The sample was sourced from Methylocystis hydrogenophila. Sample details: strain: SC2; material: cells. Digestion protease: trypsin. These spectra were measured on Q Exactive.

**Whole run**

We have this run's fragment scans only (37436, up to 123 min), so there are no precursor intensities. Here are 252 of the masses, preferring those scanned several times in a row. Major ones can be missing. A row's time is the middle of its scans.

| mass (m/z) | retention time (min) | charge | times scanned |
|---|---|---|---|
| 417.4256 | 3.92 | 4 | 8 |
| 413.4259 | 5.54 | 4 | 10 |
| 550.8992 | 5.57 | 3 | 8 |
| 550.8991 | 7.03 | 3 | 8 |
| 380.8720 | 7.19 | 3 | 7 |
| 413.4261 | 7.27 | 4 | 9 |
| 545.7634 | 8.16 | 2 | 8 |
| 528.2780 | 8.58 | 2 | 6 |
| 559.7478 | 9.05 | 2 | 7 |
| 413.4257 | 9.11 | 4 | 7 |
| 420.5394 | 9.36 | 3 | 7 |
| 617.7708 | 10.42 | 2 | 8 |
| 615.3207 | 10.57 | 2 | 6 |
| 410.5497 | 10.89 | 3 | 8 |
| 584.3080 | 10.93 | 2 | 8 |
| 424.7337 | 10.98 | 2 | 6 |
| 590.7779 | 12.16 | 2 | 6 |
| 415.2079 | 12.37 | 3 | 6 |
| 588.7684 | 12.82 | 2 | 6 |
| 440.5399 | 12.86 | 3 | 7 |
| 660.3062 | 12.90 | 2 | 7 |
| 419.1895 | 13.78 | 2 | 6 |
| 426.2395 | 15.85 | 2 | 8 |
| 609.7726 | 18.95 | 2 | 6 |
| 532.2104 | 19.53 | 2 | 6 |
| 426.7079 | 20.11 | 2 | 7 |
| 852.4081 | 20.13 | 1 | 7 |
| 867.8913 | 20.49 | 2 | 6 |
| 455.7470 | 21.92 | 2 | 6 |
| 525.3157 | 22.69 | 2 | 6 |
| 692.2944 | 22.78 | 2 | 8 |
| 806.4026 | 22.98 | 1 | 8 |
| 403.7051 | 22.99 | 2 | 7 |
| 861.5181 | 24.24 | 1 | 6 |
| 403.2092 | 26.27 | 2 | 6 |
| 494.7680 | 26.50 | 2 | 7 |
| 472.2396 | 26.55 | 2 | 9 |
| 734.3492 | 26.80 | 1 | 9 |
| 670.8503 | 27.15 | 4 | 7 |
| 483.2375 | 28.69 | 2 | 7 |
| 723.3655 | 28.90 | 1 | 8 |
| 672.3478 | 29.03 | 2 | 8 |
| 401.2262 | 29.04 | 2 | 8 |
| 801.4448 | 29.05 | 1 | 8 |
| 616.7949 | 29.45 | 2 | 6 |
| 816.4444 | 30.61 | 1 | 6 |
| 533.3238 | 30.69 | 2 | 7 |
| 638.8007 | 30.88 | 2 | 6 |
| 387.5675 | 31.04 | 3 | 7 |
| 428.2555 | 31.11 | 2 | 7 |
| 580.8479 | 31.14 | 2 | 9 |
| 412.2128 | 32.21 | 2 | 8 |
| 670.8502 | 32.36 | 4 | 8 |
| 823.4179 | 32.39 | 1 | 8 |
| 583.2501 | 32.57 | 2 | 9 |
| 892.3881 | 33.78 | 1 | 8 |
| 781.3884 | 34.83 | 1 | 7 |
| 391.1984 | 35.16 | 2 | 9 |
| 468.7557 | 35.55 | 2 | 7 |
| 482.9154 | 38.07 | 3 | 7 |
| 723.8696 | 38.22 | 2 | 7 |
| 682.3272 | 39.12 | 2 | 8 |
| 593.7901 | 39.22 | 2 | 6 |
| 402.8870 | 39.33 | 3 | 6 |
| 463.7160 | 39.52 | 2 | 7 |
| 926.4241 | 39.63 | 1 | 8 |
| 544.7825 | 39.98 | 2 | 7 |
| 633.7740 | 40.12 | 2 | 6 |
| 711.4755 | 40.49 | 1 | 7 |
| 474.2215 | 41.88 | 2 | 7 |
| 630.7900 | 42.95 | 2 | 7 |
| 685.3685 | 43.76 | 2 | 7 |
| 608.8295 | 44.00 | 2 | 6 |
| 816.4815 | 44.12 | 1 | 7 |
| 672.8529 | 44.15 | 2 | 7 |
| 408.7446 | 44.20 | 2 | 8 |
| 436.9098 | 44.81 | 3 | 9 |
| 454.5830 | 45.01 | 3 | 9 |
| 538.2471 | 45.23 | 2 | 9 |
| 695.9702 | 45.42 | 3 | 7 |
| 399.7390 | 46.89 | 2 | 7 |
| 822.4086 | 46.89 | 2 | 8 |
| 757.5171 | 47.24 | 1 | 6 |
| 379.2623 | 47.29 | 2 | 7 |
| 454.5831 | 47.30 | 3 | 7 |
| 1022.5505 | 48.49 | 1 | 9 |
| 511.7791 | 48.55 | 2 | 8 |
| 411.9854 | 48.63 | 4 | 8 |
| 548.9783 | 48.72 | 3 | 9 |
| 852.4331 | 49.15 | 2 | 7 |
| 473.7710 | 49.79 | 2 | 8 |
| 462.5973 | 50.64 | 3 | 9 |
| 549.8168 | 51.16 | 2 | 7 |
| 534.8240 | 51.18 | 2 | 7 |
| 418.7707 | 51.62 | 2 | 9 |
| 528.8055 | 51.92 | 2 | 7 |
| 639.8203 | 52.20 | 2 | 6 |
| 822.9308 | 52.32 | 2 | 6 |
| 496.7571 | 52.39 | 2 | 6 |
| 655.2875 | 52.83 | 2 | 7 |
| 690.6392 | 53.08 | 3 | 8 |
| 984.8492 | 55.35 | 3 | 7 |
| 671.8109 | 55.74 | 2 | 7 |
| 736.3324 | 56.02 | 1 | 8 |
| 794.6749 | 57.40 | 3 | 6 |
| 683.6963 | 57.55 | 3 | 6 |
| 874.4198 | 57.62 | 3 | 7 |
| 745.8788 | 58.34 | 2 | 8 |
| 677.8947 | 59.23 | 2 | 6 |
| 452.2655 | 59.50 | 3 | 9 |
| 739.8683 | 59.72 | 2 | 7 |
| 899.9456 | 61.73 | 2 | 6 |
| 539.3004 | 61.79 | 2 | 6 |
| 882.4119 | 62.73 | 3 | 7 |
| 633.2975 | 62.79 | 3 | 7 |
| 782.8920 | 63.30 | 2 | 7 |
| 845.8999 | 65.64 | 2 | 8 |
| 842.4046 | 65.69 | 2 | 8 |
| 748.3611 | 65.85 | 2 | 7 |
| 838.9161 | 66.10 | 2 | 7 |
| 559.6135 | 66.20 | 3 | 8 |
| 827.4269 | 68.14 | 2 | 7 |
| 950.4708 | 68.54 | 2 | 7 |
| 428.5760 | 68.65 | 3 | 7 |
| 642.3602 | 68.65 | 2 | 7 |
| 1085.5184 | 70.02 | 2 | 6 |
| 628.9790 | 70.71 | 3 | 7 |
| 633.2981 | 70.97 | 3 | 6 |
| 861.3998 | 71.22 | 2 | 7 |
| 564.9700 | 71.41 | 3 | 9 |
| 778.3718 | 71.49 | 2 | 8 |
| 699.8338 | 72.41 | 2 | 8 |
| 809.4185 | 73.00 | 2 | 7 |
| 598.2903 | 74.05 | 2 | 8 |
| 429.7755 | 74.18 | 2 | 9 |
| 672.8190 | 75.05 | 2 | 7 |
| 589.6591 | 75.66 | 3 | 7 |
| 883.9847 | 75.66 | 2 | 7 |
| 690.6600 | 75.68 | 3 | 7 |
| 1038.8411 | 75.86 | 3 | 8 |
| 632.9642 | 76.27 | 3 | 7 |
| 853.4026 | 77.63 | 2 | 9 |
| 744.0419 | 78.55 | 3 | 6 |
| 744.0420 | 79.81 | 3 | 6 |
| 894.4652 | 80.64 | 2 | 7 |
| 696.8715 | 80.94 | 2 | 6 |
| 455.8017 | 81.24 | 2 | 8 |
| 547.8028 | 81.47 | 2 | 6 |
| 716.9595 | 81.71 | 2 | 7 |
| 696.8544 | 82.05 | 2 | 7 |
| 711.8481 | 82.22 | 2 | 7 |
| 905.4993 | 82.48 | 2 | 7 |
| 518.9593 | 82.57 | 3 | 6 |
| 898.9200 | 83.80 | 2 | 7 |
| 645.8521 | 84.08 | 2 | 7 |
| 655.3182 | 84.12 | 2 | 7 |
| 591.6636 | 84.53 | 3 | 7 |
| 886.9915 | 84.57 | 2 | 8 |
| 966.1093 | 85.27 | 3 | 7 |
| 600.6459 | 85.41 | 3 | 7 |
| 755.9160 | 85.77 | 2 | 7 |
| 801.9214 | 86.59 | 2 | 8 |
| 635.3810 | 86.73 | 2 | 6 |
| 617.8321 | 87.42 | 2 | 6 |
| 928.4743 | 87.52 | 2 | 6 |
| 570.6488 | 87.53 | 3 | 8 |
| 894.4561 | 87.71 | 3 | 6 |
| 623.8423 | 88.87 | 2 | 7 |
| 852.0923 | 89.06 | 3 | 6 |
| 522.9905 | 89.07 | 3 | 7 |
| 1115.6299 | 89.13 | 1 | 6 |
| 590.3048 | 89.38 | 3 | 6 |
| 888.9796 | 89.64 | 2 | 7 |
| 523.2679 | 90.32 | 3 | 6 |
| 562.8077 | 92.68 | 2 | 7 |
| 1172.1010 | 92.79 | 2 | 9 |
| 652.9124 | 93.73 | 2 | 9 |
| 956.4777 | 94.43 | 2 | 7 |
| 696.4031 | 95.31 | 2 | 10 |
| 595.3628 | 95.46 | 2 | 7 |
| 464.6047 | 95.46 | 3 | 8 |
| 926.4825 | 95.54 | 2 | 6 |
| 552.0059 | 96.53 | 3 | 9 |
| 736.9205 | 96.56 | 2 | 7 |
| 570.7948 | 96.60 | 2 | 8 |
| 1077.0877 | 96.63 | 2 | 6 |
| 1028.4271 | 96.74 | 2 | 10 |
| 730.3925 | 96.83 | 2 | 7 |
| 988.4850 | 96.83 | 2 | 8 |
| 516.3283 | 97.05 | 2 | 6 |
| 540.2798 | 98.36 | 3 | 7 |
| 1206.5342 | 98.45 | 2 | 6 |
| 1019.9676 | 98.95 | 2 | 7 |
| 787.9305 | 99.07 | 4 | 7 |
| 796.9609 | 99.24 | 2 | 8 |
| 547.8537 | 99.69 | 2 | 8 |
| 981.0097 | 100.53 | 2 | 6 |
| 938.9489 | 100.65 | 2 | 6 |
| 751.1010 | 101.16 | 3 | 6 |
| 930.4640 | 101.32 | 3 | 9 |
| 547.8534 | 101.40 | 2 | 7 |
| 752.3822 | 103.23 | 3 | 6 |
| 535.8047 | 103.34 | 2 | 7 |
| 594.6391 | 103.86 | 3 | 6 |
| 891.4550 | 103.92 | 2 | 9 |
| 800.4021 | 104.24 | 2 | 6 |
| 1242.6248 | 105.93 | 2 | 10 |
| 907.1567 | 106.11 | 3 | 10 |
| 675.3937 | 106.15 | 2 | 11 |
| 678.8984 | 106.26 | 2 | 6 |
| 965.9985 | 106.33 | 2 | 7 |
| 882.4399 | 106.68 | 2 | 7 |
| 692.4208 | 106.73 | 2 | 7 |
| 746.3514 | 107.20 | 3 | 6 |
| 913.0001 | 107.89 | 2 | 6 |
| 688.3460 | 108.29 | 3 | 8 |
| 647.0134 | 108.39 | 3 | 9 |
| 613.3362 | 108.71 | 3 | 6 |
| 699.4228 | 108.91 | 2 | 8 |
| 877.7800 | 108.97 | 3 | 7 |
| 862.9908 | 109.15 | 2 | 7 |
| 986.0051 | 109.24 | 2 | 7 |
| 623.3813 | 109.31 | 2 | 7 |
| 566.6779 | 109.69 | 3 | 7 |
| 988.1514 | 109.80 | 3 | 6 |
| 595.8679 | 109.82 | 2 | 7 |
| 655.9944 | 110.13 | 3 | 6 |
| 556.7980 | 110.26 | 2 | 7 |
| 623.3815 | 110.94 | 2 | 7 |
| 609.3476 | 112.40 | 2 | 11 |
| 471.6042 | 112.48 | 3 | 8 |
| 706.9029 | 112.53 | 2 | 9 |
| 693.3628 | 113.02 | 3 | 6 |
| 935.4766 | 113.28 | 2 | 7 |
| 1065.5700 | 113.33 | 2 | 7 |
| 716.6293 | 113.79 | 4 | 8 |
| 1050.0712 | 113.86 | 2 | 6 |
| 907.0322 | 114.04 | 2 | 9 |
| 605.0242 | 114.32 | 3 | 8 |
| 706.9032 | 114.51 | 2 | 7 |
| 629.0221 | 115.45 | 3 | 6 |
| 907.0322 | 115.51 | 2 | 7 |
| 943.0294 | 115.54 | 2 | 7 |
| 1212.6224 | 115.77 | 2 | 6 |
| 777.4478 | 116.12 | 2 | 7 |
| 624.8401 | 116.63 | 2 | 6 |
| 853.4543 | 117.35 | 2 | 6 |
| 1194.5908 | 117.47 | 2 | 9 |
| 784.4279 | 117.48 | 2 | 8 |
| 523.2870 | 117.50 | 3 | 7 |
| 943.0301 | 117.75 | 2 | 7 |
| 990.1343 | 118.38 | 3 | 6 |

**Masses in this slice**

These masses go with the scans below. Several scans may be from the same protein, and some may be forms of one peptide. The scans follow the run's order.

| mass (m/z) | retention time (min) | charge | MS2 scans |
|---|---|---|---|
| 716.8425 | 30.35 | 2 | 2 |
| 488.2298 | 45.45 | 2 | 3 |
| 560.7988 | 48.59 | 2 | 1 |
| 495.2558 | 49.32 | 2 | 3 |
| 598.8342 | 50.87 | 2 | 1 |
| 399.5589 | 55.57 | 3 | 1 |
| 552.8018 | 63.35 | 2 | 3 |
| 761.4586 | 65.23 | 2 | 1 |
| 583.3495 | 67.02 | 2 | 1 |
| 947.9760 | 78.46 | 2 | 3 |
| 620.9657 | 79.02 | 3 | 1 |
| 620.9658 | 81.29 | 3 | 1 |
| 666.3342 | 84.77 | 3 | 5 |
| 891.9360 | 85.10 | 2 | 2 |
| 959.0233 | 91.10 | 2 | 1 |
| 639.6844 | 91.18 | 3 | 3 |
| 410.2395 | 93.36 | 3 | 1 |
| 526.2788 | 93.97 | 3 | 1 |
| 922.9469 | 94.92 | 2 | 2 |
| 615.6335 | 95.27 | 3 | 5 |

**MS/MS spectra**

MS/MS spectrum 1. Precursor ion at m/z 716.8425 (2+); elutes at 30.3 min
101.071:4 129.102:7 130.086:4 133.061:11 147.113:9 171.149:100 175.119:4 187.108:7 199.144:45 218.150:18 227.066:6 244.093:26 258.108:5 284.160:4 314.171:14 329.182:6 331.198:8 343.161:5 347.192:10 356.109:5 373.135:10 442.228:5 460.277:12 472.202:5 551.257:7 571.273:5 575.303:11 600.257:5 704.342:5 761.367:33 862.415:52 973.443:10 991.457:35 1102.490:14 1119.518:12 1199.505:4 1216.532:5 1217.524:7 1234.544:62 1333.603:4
Peak assignments: 171.15 -> a2 | 1234.54 -> y11 | 862.42 -> y8 | 199.14 -> b2 | 991.46 -> y9 | 761.37 -> y7 | 244.09 -> int(DQ) | 218.15 -> y2 | 314.17 -> b3 | 1102.49 -> y10-17 | 460.28 -> y4 | 1119.52 -> y10 | 575.30 -> y5 | 373.14 -> int(DQE) | 973.44 -> y9-18 | 347.19 -> y3 | 147.11 -> y1 | 129.10 -> y1-18 | 1217.52 -> y11-17 | 551.26 -> y10-18^2 | 329.18 -> y3-18 | 343.16 -> int(VDQ) | 442.23 -> b4 | 472.20 -> int(VDQE) | 571.27 -> b5 | 704.34 -> y6 | 258.11 -> int(QE) | 1216.53 -> y11-18 | 1333.60 -> y12 | 101.07 -> Q immonium | 130.09 -> y1-17
Candidates:
1. VVDQETGEDLEAK (0.99)

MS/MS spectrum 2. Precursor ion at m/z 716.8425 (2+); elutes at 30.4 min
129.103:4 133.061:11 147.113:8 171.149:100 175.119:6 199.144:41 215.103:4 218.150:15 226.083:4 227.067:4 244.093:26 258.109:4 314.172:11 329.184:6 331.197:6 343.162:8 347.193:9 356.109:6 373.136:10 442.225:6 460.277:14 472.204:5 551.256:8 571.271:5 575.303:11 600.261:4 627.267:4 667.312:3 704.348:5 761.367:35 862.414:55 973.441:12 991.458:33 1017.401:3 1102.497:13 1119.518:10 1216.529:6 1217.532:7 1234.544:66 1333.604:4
The same precursor as scan 1 and at about the same time. The peaks in common include scan 1's y5, y6, y7, y8, y9, y10, y11 and y12.
Peak assignments: 171.15 -> a2 | 1234.54 -> y11 | 862.41 -> y8 | 199.14 -> b2 | 761.37 -> y7 | 991.46 -> y9 | 244.09 -> int(DQ) | 218.15 -> y2 | 460.28 -> y4 | 1102.50 -> y10-17 | 973.44 -> y9-18 | 575.30 -> y5 | 314.17 -> b3 | 1119.52 -> y10 | 373.14 -> int(DQE) | 347.19 -> y3 | 147.11 -> y1 | 343.16 -> int(VDQ) | 551.26 -> y10-18^2 | 1217.53 -> y11-18 13C | 329.18 -> y3-18 | 442.23 -> b4 | 1216.53 -> y11-18 | 472.20 -> int(VDQE) | 571.27 -> b5 | 704.35 -> y6 | 1333.60 -> y12 | 129.10 -> y1-18 | 215.10 -> int(VD) | 258.11 -> int(QE) | 667.31 -> y12^2
Candidates:
1. VVDQETGEDLEAK (0.99)

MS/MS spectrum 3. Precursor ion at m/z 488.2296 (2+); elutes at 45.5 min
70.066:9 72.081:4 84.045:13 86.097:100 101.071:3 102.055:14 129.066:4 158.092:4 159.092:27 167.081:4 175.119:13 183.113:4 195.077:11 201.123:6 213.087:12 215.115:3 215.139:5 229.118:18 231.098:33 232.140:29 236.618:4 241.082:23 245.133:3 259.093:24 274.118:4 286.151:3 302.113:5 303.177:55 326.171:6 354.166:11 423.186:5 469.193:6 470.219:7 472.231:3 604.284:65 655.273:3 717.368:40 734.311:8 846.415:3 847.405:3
Peak assignments: 86.10 -> L/I immonium | 604.28 -> y5 | 303.18 -> y3 | 717.37 -> y6 | 231.10 -> a2 | 232.14 -> y2 | 159.09 -> W immonium | 259.09 -> b2 | 241.08 -> b2-18 | 229.12 -> int(LD) | 102.06 -> a1 | 175.12 -> y1 | 84.05 -> E-18 immonium | 354.17 -> b3-18 | 469.19 -> b4-18 | 201.12 -> int(LD-28) | 302.11 -> int(DW) | 129.07 -> int(AG) | 158.09 -> y1-17 | 274.12 -> int(DW-28) | 236.62 -> y4-17^2 | 286.15 -> y3-17 | 655.27 -> b5-18 | 245.13 -> y4^2 | 472.23 -> y4-17 | 101.07 -> int(AG-28) | 215.12 -> y2-17 | 846.42 -> y7
Candidates:
1. EELDWAGR (0.99)

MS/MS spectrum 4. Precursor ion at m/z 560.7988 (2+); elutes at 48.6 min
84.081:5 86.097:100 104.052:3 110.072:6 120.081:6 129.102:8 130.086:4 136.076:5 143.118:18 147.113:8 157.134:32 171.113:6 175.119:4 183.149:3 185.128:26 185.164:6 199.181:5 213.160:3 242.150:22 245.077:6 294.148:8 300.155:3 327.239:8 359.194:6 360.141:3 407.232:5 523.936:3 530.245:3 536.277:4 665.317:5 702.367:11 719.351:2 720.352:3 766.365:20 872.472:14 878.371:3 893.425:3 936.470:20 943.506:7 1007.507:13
Peak assignments: 86.10 -> L/I immonium | 157.13 -> a2 | 185.13 -> b2 | 242.15 -> b3 | 766.37 -> y6 | 936.47 -> y8 | 143.12 -> int(GI-28) | 872.47 -> y8-64 | 1007.51 -> y9 | 702.37 -> y6-64 | 294.15 -> y2 | 129.10 -> y1-18 | 147.11 -> y1 | 943.51 -> y9-64 | 171.11 -> int(GI) | 84.08 -> K-17 immonium | 407.23 -> y3 | 665.32 -> y5 | 536.28 -> y4 | 130.09 -> y1-17 | 104.05 -> M immonium | 360.14 -> int(TEE)
Candidates:
1. IAGITEEIM[+15.9949]K (0.99)

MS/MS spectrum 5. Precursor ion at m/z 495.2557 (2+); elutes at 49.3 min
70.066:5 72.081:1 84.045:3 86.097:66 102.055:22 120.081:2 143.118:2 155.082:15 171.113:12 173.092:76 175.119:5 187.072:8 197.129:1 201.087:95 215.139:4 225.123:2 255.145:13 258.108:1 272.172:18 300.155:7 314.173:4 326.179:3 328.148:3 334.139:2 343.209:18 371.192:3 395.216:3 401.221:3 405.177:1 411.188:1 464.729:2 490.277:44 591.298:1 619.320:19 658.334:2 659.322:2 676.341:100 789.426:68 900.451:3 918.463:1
Peak assignments: 676.34 -> y6 | 201.09 -> b2 | 173.09 -> a2 | 789.43 -> y7 | 86.10 -> L/I immonium | 490.28 -> y4 | 102.06 -> E immonium | 619.32 -> y5 | 272.17 -> y2 | 343.21 -> y3 | 255.15 -> y2-17 | 171.11 -> int(LG) | 187.07 -> int(GE) | 300.16 -> int(ELG) | 70.07 -> P immonium | 175.12 -> y1 | 314.17 -> b3 | 900.45 -> y8-18 | 326.18 -> y3-17 | 84.05 -> E-18 immonium | 395.22 -> y7^2 | 371.19 -> b4 | 143.12 -> int(LG-28) | 334.14 -> int(GEF) | 658.33 -> y6-18 | 120.08 -> F immonium | 405.18 -> int(GEFA) | 918.46 -> y8
Candidates:
1. AELGEFAPR (0.99)

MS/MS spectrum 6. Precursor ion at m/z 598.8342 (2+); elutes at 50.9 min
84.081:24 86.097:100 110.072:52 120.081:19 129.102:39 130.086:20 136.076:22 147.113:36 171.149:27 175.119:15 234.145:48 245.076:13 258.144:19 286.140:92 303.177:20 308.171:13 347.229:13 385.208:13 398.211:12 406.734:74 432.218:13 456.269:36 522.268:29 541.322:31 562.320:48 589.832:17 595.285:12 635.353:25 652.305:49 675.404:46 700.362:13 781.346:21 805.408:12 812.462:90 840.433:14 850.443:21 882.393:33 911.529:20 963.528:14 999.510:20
Peak assignments: 86.10 -> L/I immonium | 286.14 -> b3 | 812.46 -> y7 | 406.73 -> y7^2 | 110.07 -> H immonium | 562.32 -> y5 | 234.15 -> y2 | 675.40 -> y6 | 129.10 -> y1-18 | 456.27 -> y8^2 | 147.11 -> y1 | 541.32 -> y10^2 | 522.27 -> b5 | 635.35 -> b6 | 84.08 -> K-17 immonium | 850.44 -> b8 | 911.53 -> y8 | 130.09 -> y1-17 | 258.14 -> a3 | 589.83 -> parent-18^2 | 963.53 -> b9 | 385.21 -> b4 | 347.23 -> y3
Candidates:
1. DGLVHISQLSK (0.99)

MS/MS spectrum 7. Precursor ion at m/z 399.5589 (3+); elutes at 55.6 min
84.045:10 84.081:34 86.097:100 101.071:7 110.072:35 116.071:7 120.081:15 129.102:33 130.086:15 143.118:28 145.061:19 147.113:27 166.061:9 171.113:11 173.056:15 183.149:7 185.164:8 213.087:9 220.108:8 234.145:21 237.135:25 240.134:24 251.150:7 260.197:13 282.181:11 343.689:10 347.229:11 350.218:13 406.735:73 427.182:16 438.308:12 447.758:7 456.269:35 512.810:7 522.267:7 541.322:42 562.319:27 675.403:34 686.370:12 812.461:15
Same neutral mass as scan 6, at another charge, but 5 min later. The peaks in common include that scan's y2, y3, y5, y6, y7, y7^2, y8^2 and y10^2.
Peak assignments: 86.10 -> L/I immonium | 406.74 -> y7^2 | 541.32 -> y10^2 | 456.27 -> y8^2 | 110.07 -> H immonium | 675.40 -> y6 | 84.08 -> K-17 immonium | 129.10 -> y1-18 | 143.12 -> int(GL-28) | 562.32 -> y5 | 147.11 -> y1 | 237.14 -> int(VH) | 234.15 -> y2 | 145.06 -> a2 | 812.46 -> y7 | 173.06 -> b2 | 130.09 -> y1-17 | 350.22 -> int(LVH) | 171.11 -> int(GL) | 347.23 -> y3 | 84.05 -> Q-17 immonium | 447.76 -> y8-17^2 | 522.27 -> b5 | 101.07 -> Q immonium | 512.81 -> y9^2 | 251.15 -> int(HI)
Candidates:
1. DGLVHISQLSK (0.99)

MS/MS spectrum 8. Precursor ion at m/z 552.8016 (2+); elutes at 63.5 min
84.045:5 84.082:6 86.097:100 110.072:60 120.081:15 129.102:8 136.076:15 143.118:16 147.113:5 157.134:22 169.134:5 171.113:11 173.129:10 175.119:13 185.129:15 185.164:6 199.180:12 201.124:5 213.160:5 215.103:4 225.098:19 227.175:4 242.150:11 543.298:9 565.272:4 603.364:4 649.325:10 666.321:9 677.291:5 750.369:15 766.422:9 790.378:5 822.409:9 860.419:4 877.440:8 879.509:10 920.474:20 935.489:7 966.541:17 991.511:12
Against scan 4, the neutral mass is about 15.99 Da lighter. Shared peaks include that scan's b2, b3 and y1. Shifted by that mass: scan 4's y5 to 649.33, y6 to 750.37, y8 to 920.47, y9 to 991.51.
Peak assignments: 86.10 -> L/I immonium | 157.13 -> a2 | 920.47 -> y8 | 185.13 -> b2 | 750.37 -> y6 | 991.51 -> y9 | 242.15 -> b3 | 649.33 -> y5 | 129.10 -> y1-18 | 84.08 -> K-17 immonium | 147.11 -> y1 | 84.05 -> E-18 immonium
Candidates:
1. IAGITEEIMK (0.99)
Further peaks fit a co-eluting peptide: HSIYAPFLR (2+), giving 175.12 -> y1 | 225.10 -> b2 | 603.36 -> y5 | 766.42 -> y6 | 879.51 -> y7 | 966.54 -> y8

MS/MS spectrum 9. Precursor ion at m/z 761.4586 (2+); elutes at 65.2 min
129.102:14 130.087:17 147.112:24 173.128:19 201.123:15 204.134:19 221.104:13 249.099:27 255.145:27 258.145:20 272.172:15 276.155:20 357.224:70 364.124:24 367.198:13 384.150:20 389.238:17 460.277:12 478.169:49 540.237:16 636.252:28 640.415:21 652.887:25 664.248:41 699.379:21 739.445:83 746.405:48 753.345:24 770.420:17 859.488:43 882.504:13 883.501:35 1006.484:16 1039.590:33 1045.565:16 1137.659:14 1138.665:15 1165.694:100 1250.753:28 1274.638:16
Peak assignments: 1165.69 -> y11 | 357.22 -> b3 | 1250.75 -> b12 | 255.15 -> y2-17 | 652.89 -> y12-17^2 | 640.42 -> y6 | 173.13 -> a2 | 272.17 -> y2 | 201.12 -> b2 | 1138.67 -> b11 13C | 1137.66 -> b11 | 882.50 -> b8
Candidates:
1. TVRPIVSEVGVLPR (0.90)

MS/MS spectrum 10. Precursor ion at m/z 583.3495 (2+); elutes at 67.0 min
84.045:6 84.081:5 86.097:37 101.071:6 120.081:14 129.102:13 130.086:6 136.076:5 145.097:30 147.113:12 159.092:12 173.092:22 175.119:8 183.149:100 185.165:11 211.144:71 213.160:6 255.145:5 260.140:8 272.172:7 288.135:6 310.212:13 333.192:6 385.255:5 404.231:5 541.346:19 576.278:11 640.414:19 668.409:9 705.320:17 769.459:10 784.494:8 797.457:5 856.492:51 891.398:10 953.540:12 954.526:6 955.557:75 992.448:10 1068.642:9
Peak assignments: 183.15 -> a2 | 955.56 -> y9 | 211.14 -> b2 | 856.49 -> y8 | 86.10 -> L/I immonium | 640.41 -> y6 | 541.35 -> y5 | 310.21 -> b3 | 185.17 -> int(IV-28) | 769.46 -> y7 | 1068.64 -> y10 | 175.12 -> y1 | 272.17 -> y2 | 84.05 -> E-18 immonium | 213.16 -> int(IV) | 385.26 -> y3 | 255.15 -> y2-17
Candidates:
1. PIVSEVGVLPR (0.99)

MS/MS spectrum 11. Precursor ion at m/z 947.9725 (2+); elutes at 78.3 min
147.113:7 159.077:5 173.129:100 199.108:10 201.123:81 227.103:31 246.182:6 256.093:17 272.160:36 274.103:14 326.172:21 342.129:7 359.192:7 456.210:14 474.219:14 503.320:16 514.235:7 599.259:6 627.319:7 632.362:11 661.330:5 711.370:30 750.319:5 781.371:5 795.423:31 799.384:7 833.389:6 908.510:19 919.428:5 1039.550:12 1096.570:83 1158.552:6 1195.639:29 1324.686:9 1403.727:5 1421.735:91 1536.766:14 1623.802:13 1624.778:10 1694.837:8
Peak assignments: 173.13 -> a2 | 1421.74 -> y13 | 1096.57 -> y10 | 201.12 -> b2 | 272.16 -> b3 | 795.42 -> y7 | 227.10 -> int(PE) | 711.37 -> y13^2 | 1195.64 -> y11 | 326.17 -> int(PEV) | 908.51 -> y8 | 256.09 -> int(ASD-18) | 503.32 -> y5 | 474.22 -> b5 | 274.10 -> int(ASD) | 456.21 -> b5-18 | 1536.77 -> y14 | 1623.80 -> y15 | 1039.55 -> y9 | 632.36 -> y6 | 199.11 -> int(PE-28) | 1324.69 -> y12 | 1694.84 -> y16 | 799.38 -> b8 | 342.13 -> int(DPE) | 147.11 -> y1 | 359.19 -> b4 | 627.32 -> int(PEVGMI) | 514.24 -> int(PEVGM) | 246.18 -> y2 | 159.08 -> int(AS) | 1403.73 -> y13-18 | 781.37 -> b8-18
Candidates:
1. SIASDPEVGMIYEGTVVK (0.99)

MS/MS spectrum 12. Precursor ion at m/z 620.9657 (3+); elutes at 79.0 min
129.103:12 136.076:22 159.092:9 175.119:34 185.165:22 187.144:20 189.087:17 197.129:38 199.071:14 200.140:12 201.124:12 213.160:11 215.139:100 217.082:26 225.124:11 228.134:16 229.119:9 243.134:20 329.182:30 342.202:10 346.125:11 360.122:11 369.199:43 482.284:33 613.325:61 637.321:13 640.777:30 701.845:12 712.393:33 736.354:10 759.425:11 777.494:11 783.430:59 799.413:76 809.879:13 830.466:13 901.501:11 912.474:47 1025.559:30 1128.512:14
Peak assignments: 215.14 -> a2 | 613.33 -> y5 | 783.43 -> y7 | 912.47 -> y8 | 369.20 -> y3 | 175.12 -> y1 | 712.39 -> y6 | 482.28 -> y4 | 1025.56 -> y9 | 217.08 -> int(SE) | 243.13 -> b2 | 189.09 -> int(SE-28) | 199.07 -> int(SE-18) | 637.32 -> y11^2 | 809.88 -> y14^2 | 201.12 -> int(LS) | 701.85 -> y12^2 | 225.12 -> b2-18 | 346.13 -> int(SEE)
Candidates:
1. ELSEETM[+15.9949]LEAVMLGHR (0.99)

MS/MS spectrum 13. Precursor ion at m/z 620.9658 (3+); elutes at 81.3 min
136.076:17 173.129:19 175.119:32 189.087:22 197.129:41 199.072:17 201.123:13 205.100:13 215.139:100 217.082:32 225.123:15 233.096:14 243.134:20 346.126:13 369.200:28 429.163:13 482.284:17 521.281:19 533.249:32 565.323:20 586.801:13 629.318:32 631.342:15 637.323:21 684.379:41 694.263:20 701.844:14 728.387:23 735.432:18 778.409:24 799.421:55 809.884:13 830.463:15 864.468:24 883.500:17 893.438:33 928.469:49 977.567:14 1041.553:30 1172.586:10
Same precursor as scan 12, but 2 min later. A modification may sit on another residue here, which would move the fragments between the two sites. Shared peaks include that scan's b2, y1, y3, y4, y11^2, y12^2 and y14^2.
Peak assignments: 215.14 -> a2 | 799.42 -> y7 | 928.47 -> y8 | 629.32 -> y5 | 175.12 -> y1 | 217.08 -> int(SE) | 1041.55 -> y9 | 369.20 -> y3 | 864.47 -> y8-64 | 728.39 -> y6 | 189.09 -> int(SE-28) | 637.32 -> y11^2 | 243.13 -> b2 | 565.32 -> y5-64 | 173.13 -> int(LS-28) | 521.28 -> y9^2 | 735.43 -> y7-64 | 482.28 -> y4 | 199.07 -> int(SE-18) | 225.12 -> b2-18 | 701.84 -> y12^2 | 233.10 -> int(TM) | 346.13 -> int(SEE) | 201.12 -> int(LS) | 205.10 -> int(TM-28) | 809.88 -> y14^2 | 586.80 -> y10^2 | 1172.59 -> y10
Candidates:
1. ELSEETMLEAVM[+15.9949]LGHR (0.99)

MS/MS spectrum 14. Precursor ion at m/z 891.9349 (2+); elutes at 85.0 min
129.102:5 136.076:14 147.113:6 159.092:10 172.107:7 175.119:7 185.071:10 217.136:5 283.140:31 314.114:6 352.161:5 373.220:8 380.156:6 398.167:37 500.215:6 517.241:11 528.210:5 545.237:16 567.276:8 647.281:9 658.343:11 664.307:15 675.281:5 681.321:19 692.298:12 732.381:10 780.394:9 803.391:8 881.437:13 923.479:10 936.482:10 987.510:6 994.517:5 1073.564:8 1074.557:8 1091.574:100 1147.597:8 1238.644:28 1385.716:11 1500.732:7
Peak assignments: 1091.57 -> y9 | 398.17 -> b4 | 283.14 -> b3 | 1238.64 -> y10 | 681.32 -> y5 | 545.24 -> b5 | 664.31 -> a6 | 136.08 -> Y immonium | 881.44 -> y7 | 692.30 -> b6 | 1385.72 -> y11 | 517.24 -> a5 | 780.39 -> y6 | 567.28 -> y4 | 1074.56 -> y9-17 | 1073.56 -> y9-18 | 1500.73 -> y12 | 380.16 -> b4-18 | 147.11 -> y1 | 129.10 -> y1-18 | 675.28 -> b6-17 | 528.21 -> b5-17 | 994.52 -> y8
Candidates:
1. PGQDFFPLTVNYQEK (0.99)

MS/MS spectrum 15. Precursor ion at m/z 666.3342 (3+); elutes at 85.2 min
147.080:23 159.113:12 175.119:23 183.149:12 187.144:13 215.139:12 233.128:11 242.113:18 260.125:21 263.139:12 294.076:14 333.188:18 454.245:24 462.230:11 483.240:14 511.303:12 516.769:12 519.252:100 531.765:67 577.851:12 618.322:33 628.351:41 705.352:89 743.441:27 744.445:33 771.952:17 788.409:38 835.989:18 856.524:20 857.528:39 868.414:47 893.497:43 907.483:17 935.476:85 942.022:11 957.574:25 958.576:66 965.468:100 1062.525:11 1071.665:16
Peak assignments: 965.47 -> y9 | 519.25 -> y5 | 705.35 -> y7 | 935.48 -> b7 | 531.77 -> y10^2 | 868.41 -> y8 | 788.41 -> b6 | 618.32 -> y6 | 175.12 -> y1 | 333.19 -> y3 | 907.48 -> a7 | 483.24 -> y9^2 | 516.77 -> b8^2 | 511.30 -> b4 | 462.23 -> y4 | 1062.53 -> y10
Candidates:
1. FLLHYNFPPYSVGETGR (0.99)

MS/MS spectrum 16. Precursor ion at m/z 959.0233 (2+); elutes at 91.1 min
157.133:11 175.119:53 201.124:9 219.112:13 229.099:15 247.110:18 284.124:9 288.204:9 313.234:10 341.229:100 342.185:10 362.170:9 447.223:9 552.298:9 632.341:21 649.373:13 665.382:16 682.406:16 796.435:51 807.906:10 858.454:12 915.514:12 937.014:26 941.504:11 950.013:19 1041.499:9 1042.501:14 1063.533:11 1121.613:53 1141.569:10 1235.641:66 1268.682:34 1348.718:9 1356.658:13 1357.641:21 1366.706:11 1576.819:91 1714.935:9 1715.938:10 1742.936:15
Peak assignments: 341.23 -> b3 | 1576.82 -> y14 | 1235.64 -> y11 | 1121.61 -> b11 | 175.12 -> y1 | 796.44 -> y6 | 1268.68 -> b12 | 632.34 -> y5-17 | 950.01 -> parent-18^2 | 665.38 -> b6-17 | 682.41 -> b6 | 229.10 -> int(PM) | 1742.94 -> b16 | 649.37 -> y5 | 858.45 -> y15-17^2 | 157.13 -> a2 | 313.23 -> a3 | 1715.94 -> a16 13C | 342.19 -> int(PML) | 288.20 -> y2 | 1348.72 -> y12 | 552.30 -> b5-17 | 362.17 -> int(PYT) | 1714.94 -> a16
Candidates:
1. AIRPMLPAAAEFPYTLR (0.90)

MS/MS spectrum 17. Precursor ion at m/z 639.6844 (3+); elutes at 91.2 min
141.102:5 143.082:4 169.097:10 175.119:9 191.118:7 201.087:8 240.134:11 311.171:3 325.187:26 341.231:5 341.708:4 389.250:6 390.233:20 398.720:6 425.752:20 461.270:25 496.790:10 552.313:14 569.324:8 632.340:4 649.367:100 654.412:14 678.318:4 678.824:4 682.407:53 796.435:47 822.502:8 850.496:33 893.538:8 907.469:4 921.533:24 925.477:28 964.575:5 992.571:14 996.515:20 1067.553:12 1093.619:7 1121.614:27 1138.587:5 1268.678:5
Same neutral mass as scan 16, at another charge and at about the same time. Recurring here: scan 16's b3, b6, b11, b12, y1, y5 and y6.
Peak assignments: 649.37 -> y5 | 682.41 -> b6 | 796.44 -> y6 | 850.50 -> b8 | 925.48 -> y7 | 1121.61 -> b11 | 325.19 -> y5^2 | 461.27 -> b9^2 | 921.53 -> b9 | 425.75 -> b8^2 | 390.23 -> b7^2 | 996.52 -> y8 | 552.31 -> y4 | 992.57 -> b10 | 654.41 -> a6 | 1067.55 -> y9 | 240.13 -> int(PAA) | 169.10 -> int(PA) | 496.79 -> b10^2 | 175.12 -> y1 | 201.09 -> int(AE) | 569.32 -> b5 | 893.54 -> a9 | 822.50 -> a8 | 1093.62 -> a11 | 398.72 -> y6^2 | 389.25 -> y3 | 1138.59 -> y10 | 141.10 -> int(PA-28) | 341.23 -> b3 | 964.58 -> a10 | 1268.68 -> b12 | 341.71 -> b6^2 | 632.34 -> y5-17 | 907.47 -> y7-18 | 143.08 -> int(AA) | 311.17 -> int(PAAA)
Candidates:
1. AIRPMLPAAAEFPYTLR (0.99)

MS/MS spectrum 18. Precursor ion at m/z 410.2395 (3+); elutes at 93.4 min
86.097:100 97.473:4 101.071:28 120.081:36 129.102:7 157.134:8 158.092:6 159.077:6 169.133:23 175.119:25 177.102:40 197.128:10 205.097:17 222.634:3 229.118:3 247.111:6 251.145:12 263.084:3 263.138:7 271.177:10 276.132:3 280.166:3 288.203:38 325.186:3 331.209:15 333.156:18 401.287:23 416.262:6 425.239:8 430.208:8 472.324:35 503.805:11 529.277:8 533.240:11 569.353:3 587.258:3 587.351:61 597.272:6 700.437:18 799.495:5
Peak assignments: 86.10 -> L/I immonium | 587.35 -> y5 | 177.10 -> a2 | 288.20 -> y2 | 120.08 -> F immonium | 472.32 -> y4 | 101.07 -> Q immonium | 175.12 -> y1 | 401.29 -> y3 | 169.13 -> int(PV-28) | 700.44 -> y6 | 333.16 -> b3 | 205.10 -> b2 | 503.81 -> y9-18^2 | 271.18 -> y2-17 | 197.13 -> int(PV) | 425.24 -> int(PVLD) | 529.28 -> b5 | 430.21 -> b4 | 158.09 -> y1-17 | 229.12 -> int(LD) | 325.19 -> int(QPV) | 276.13 -> int(FQ)
Candidates:
1. GFQPVLDAIIR (0.50)
2. GFQPVIDAIIR (0.50)
Leucine and isoleucine cannot be told apart here.

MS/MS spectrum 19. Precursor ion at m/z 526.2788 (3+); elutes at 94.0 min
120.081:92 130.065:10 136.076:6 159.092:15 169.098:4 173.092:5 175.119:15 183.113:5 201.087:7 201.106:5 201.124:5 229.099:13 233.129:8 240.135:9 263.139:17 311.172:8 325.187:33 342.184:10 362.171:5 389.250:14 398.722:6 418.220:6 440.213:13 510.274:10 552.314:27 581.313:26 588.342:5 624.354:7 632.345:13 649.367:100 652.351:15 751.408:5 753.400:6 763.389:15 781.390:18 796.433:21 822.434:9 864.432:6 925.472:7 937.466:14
Compared with scan 17, the neutral mass is about 340.22 Da lighter. Recurring here: scan 17's y1, y3, y4, y5, y5^2, y6, y6^2 and y7. Shifted by that mass: scan 17's b6 to 342.18 (b3 here), b8 to 510.27 (b5 here), b9 to 581.31 (b6 here), b10 to 652.35 (b7 here), b11 to 781.39 (b8 here).
Peak assignments: 649.37 -> y5 | 120.08 -> F immonium | 325.19 -> y5^2 | 552.31 -> y4 | 581.31 -> b6 | 796.43 -> y6 | 781.39 -> b8 | 652.35 -> b7 | 763.39 -> b8-18 | 175.12 -> y1 | 389.25 -> y3 | 632.35 -> y5-17 | 440.21 -> int(PAAAE) | 229.10 -> b2 | 342.18 -> b3 | 510.27 -> b5 | 240.14 -> int(PAA) | 311.17 -> int(PAAA) | 624.35 -> a7 | 201.09 -> int(AE) | 925.47 -> y7 | 136.08 -> Y immonium | 398.72 -> y6^2 | 753.40 -> a8 | 201.11 -> a2 | 173.09 -> int(AE-28) | 362.17 -> int(PYT) | 169.10 -> int(PA)
Candidates:
1. PMLPAAAEFPYTLR (0.99)

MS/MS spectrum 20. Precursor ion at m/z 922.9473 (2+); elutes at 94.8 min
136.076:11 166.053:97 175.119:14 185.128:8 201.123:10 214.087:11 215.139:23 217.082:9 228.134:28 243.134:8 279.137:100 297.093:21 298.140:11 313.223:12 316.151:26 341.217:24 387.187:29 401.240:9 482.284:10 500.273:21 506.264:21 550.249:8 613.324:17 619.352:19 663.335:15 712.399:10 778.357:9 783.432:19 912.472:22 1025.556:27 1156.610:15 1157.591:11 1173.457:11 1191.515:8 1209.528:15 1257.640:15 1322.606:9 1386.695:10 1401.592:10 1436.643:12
Compared with scan 12, this peptide measures about 16.00 Da lighter. The peaks in common include scan 12's b2, y1, y4, y5, y6, y7, y8 and y9.
Peak assignments: 1025.56 -> y9 | 215.14 -> a2 | 912.47 -> y8 | 783.43 -> y7 | 613.32 -> y5 | 1257.64 -> y11 | 1156.61 -> y10 | 175.12 -> y1 | 712.40 -> y6 | 482.28 -> y4 | 1386.70 -> y12 | 243.13 -> b2
Candidates:
1. ELSEETMLEAVMLGHR (0.99)

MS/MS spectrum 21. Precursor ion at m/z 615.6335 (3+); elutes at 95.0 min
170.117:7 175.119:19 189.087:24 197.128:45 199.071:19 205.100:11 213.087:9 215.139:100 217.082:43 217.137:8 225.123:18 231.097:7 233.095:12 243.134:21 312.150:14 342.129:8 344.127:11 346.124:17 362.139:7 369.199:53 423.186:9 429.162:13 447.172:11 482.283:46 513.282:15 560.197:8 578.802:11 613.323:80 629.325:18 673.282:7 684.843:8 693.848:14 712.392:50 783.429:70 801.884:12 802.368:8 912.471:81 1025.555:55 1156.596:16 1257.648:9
The same neutral mass as scan 20, at another charge and at about the same time. Shared peaks include that scan's y4, y5, y6, y7, y8, y9, y10 and y11.
Peak assignments: 215.14 -> a2 | 912.47 -> y8 | 613.32 -> y5 | 783.43 -> y7 | 1025.56 -> y9 | 369.20 -> y3 | 712.39 -> y6 | 482.28 -> y4 | 217.08 -> int(SE) | 189.09 -> int(SE-28) | 243.13 -> b2 | 175.12 -> y1 | 199.07 -> int(SE-18) | 629.33 -> y11^2 | 225.12 -> b2-18 | 346.12 -> int(SEE) | 1156.60 -> y10 | 513.28 -> y9^2 | 693.85 -> y12^2 | 801.88 -> y14^2 | 233.10 -> int(TM) | 344.13 -> int(ETM-18) | 205.10 -> int(TM-28) | 578.80 -> y10^2 | 447.17 -> int(SEET) | 213.09 -> int(ET-18) | 1257.65 -> y11 | 684.84 -> y12-18^2 | 231.10 -> int(ET) | 362.14 -> int(ETM)
Candidates:
1. ELSEETMLEAVMLGHR (0.99)

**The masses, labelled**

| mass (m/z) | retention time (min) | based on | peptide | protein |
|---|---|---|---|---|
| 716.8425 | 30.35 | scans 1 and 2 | VVDQETGEDLEAK | pnp |
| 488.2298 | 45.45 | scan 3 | EELDWAGR | pnp |
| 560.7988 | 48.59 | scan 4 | IAGITEEIM[+15.9949]K | pnp |
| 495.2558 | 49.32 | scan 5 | AELGEFAPR | pnp |
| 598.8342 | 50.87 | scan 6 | DGLVHISQLSK | pnp |
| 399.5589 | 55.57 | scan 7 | DGLVHISQLSK | pnp |
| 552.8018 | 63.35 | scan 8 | IAGITEEIMK | pnp |
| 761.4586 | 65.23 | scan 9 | TVRPIVSEVGVLPR | a variant or close relative of pnp |
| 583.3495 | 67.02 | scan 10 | PIVSEVGVLPR | a variant or close relative of pnp |
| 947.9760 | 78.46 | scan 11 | SIASDPEVGMIYEGTVVK | a variant or close relative of pnp |
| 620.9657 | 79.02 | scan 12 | ELSEETM[+15.9949]LEAVMLGHR | pnp |
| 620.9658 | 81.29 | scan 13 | ELSEETMLEAVM[+15.9949]LGHR | pnp |
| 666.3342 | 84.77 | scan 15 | FLLHYNFPPYSVGETGR | pnp |
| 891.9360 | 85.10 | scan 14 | PGQDFFPLTVNYQEK | a variant or close relative of pnp |
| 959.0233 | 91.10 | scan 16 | AIRPMLPAAAEFPYTLR | pnp |
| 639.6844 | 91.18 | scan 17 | AIRPMLPAAAEFPYTLR | pnp |
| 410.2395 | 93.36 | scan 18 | GFQPVLDAIIR (I or L uncertain) | pnp |
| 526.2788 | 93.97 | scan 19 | PMLPAAAEFPYTLR | pnp |
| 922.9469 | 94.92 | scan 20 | ELSEETMLEAVMLGHR | pnp |
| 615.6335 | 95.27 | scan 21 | ELSEETMLEAVMLGHR | pnp |

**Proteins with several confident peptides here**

- Scans 1, 2, 3, 4, 5, 6, 7, 8, 9, 10, 11, 12, 13, 14, 15, 16, 17, 18, 19, 20 and 21: 14 peptides of Polyribonucleotide nucleotidyltransferase (pnp, A0ABX6EIL4, Methylocystis rosea) or of its close relatives.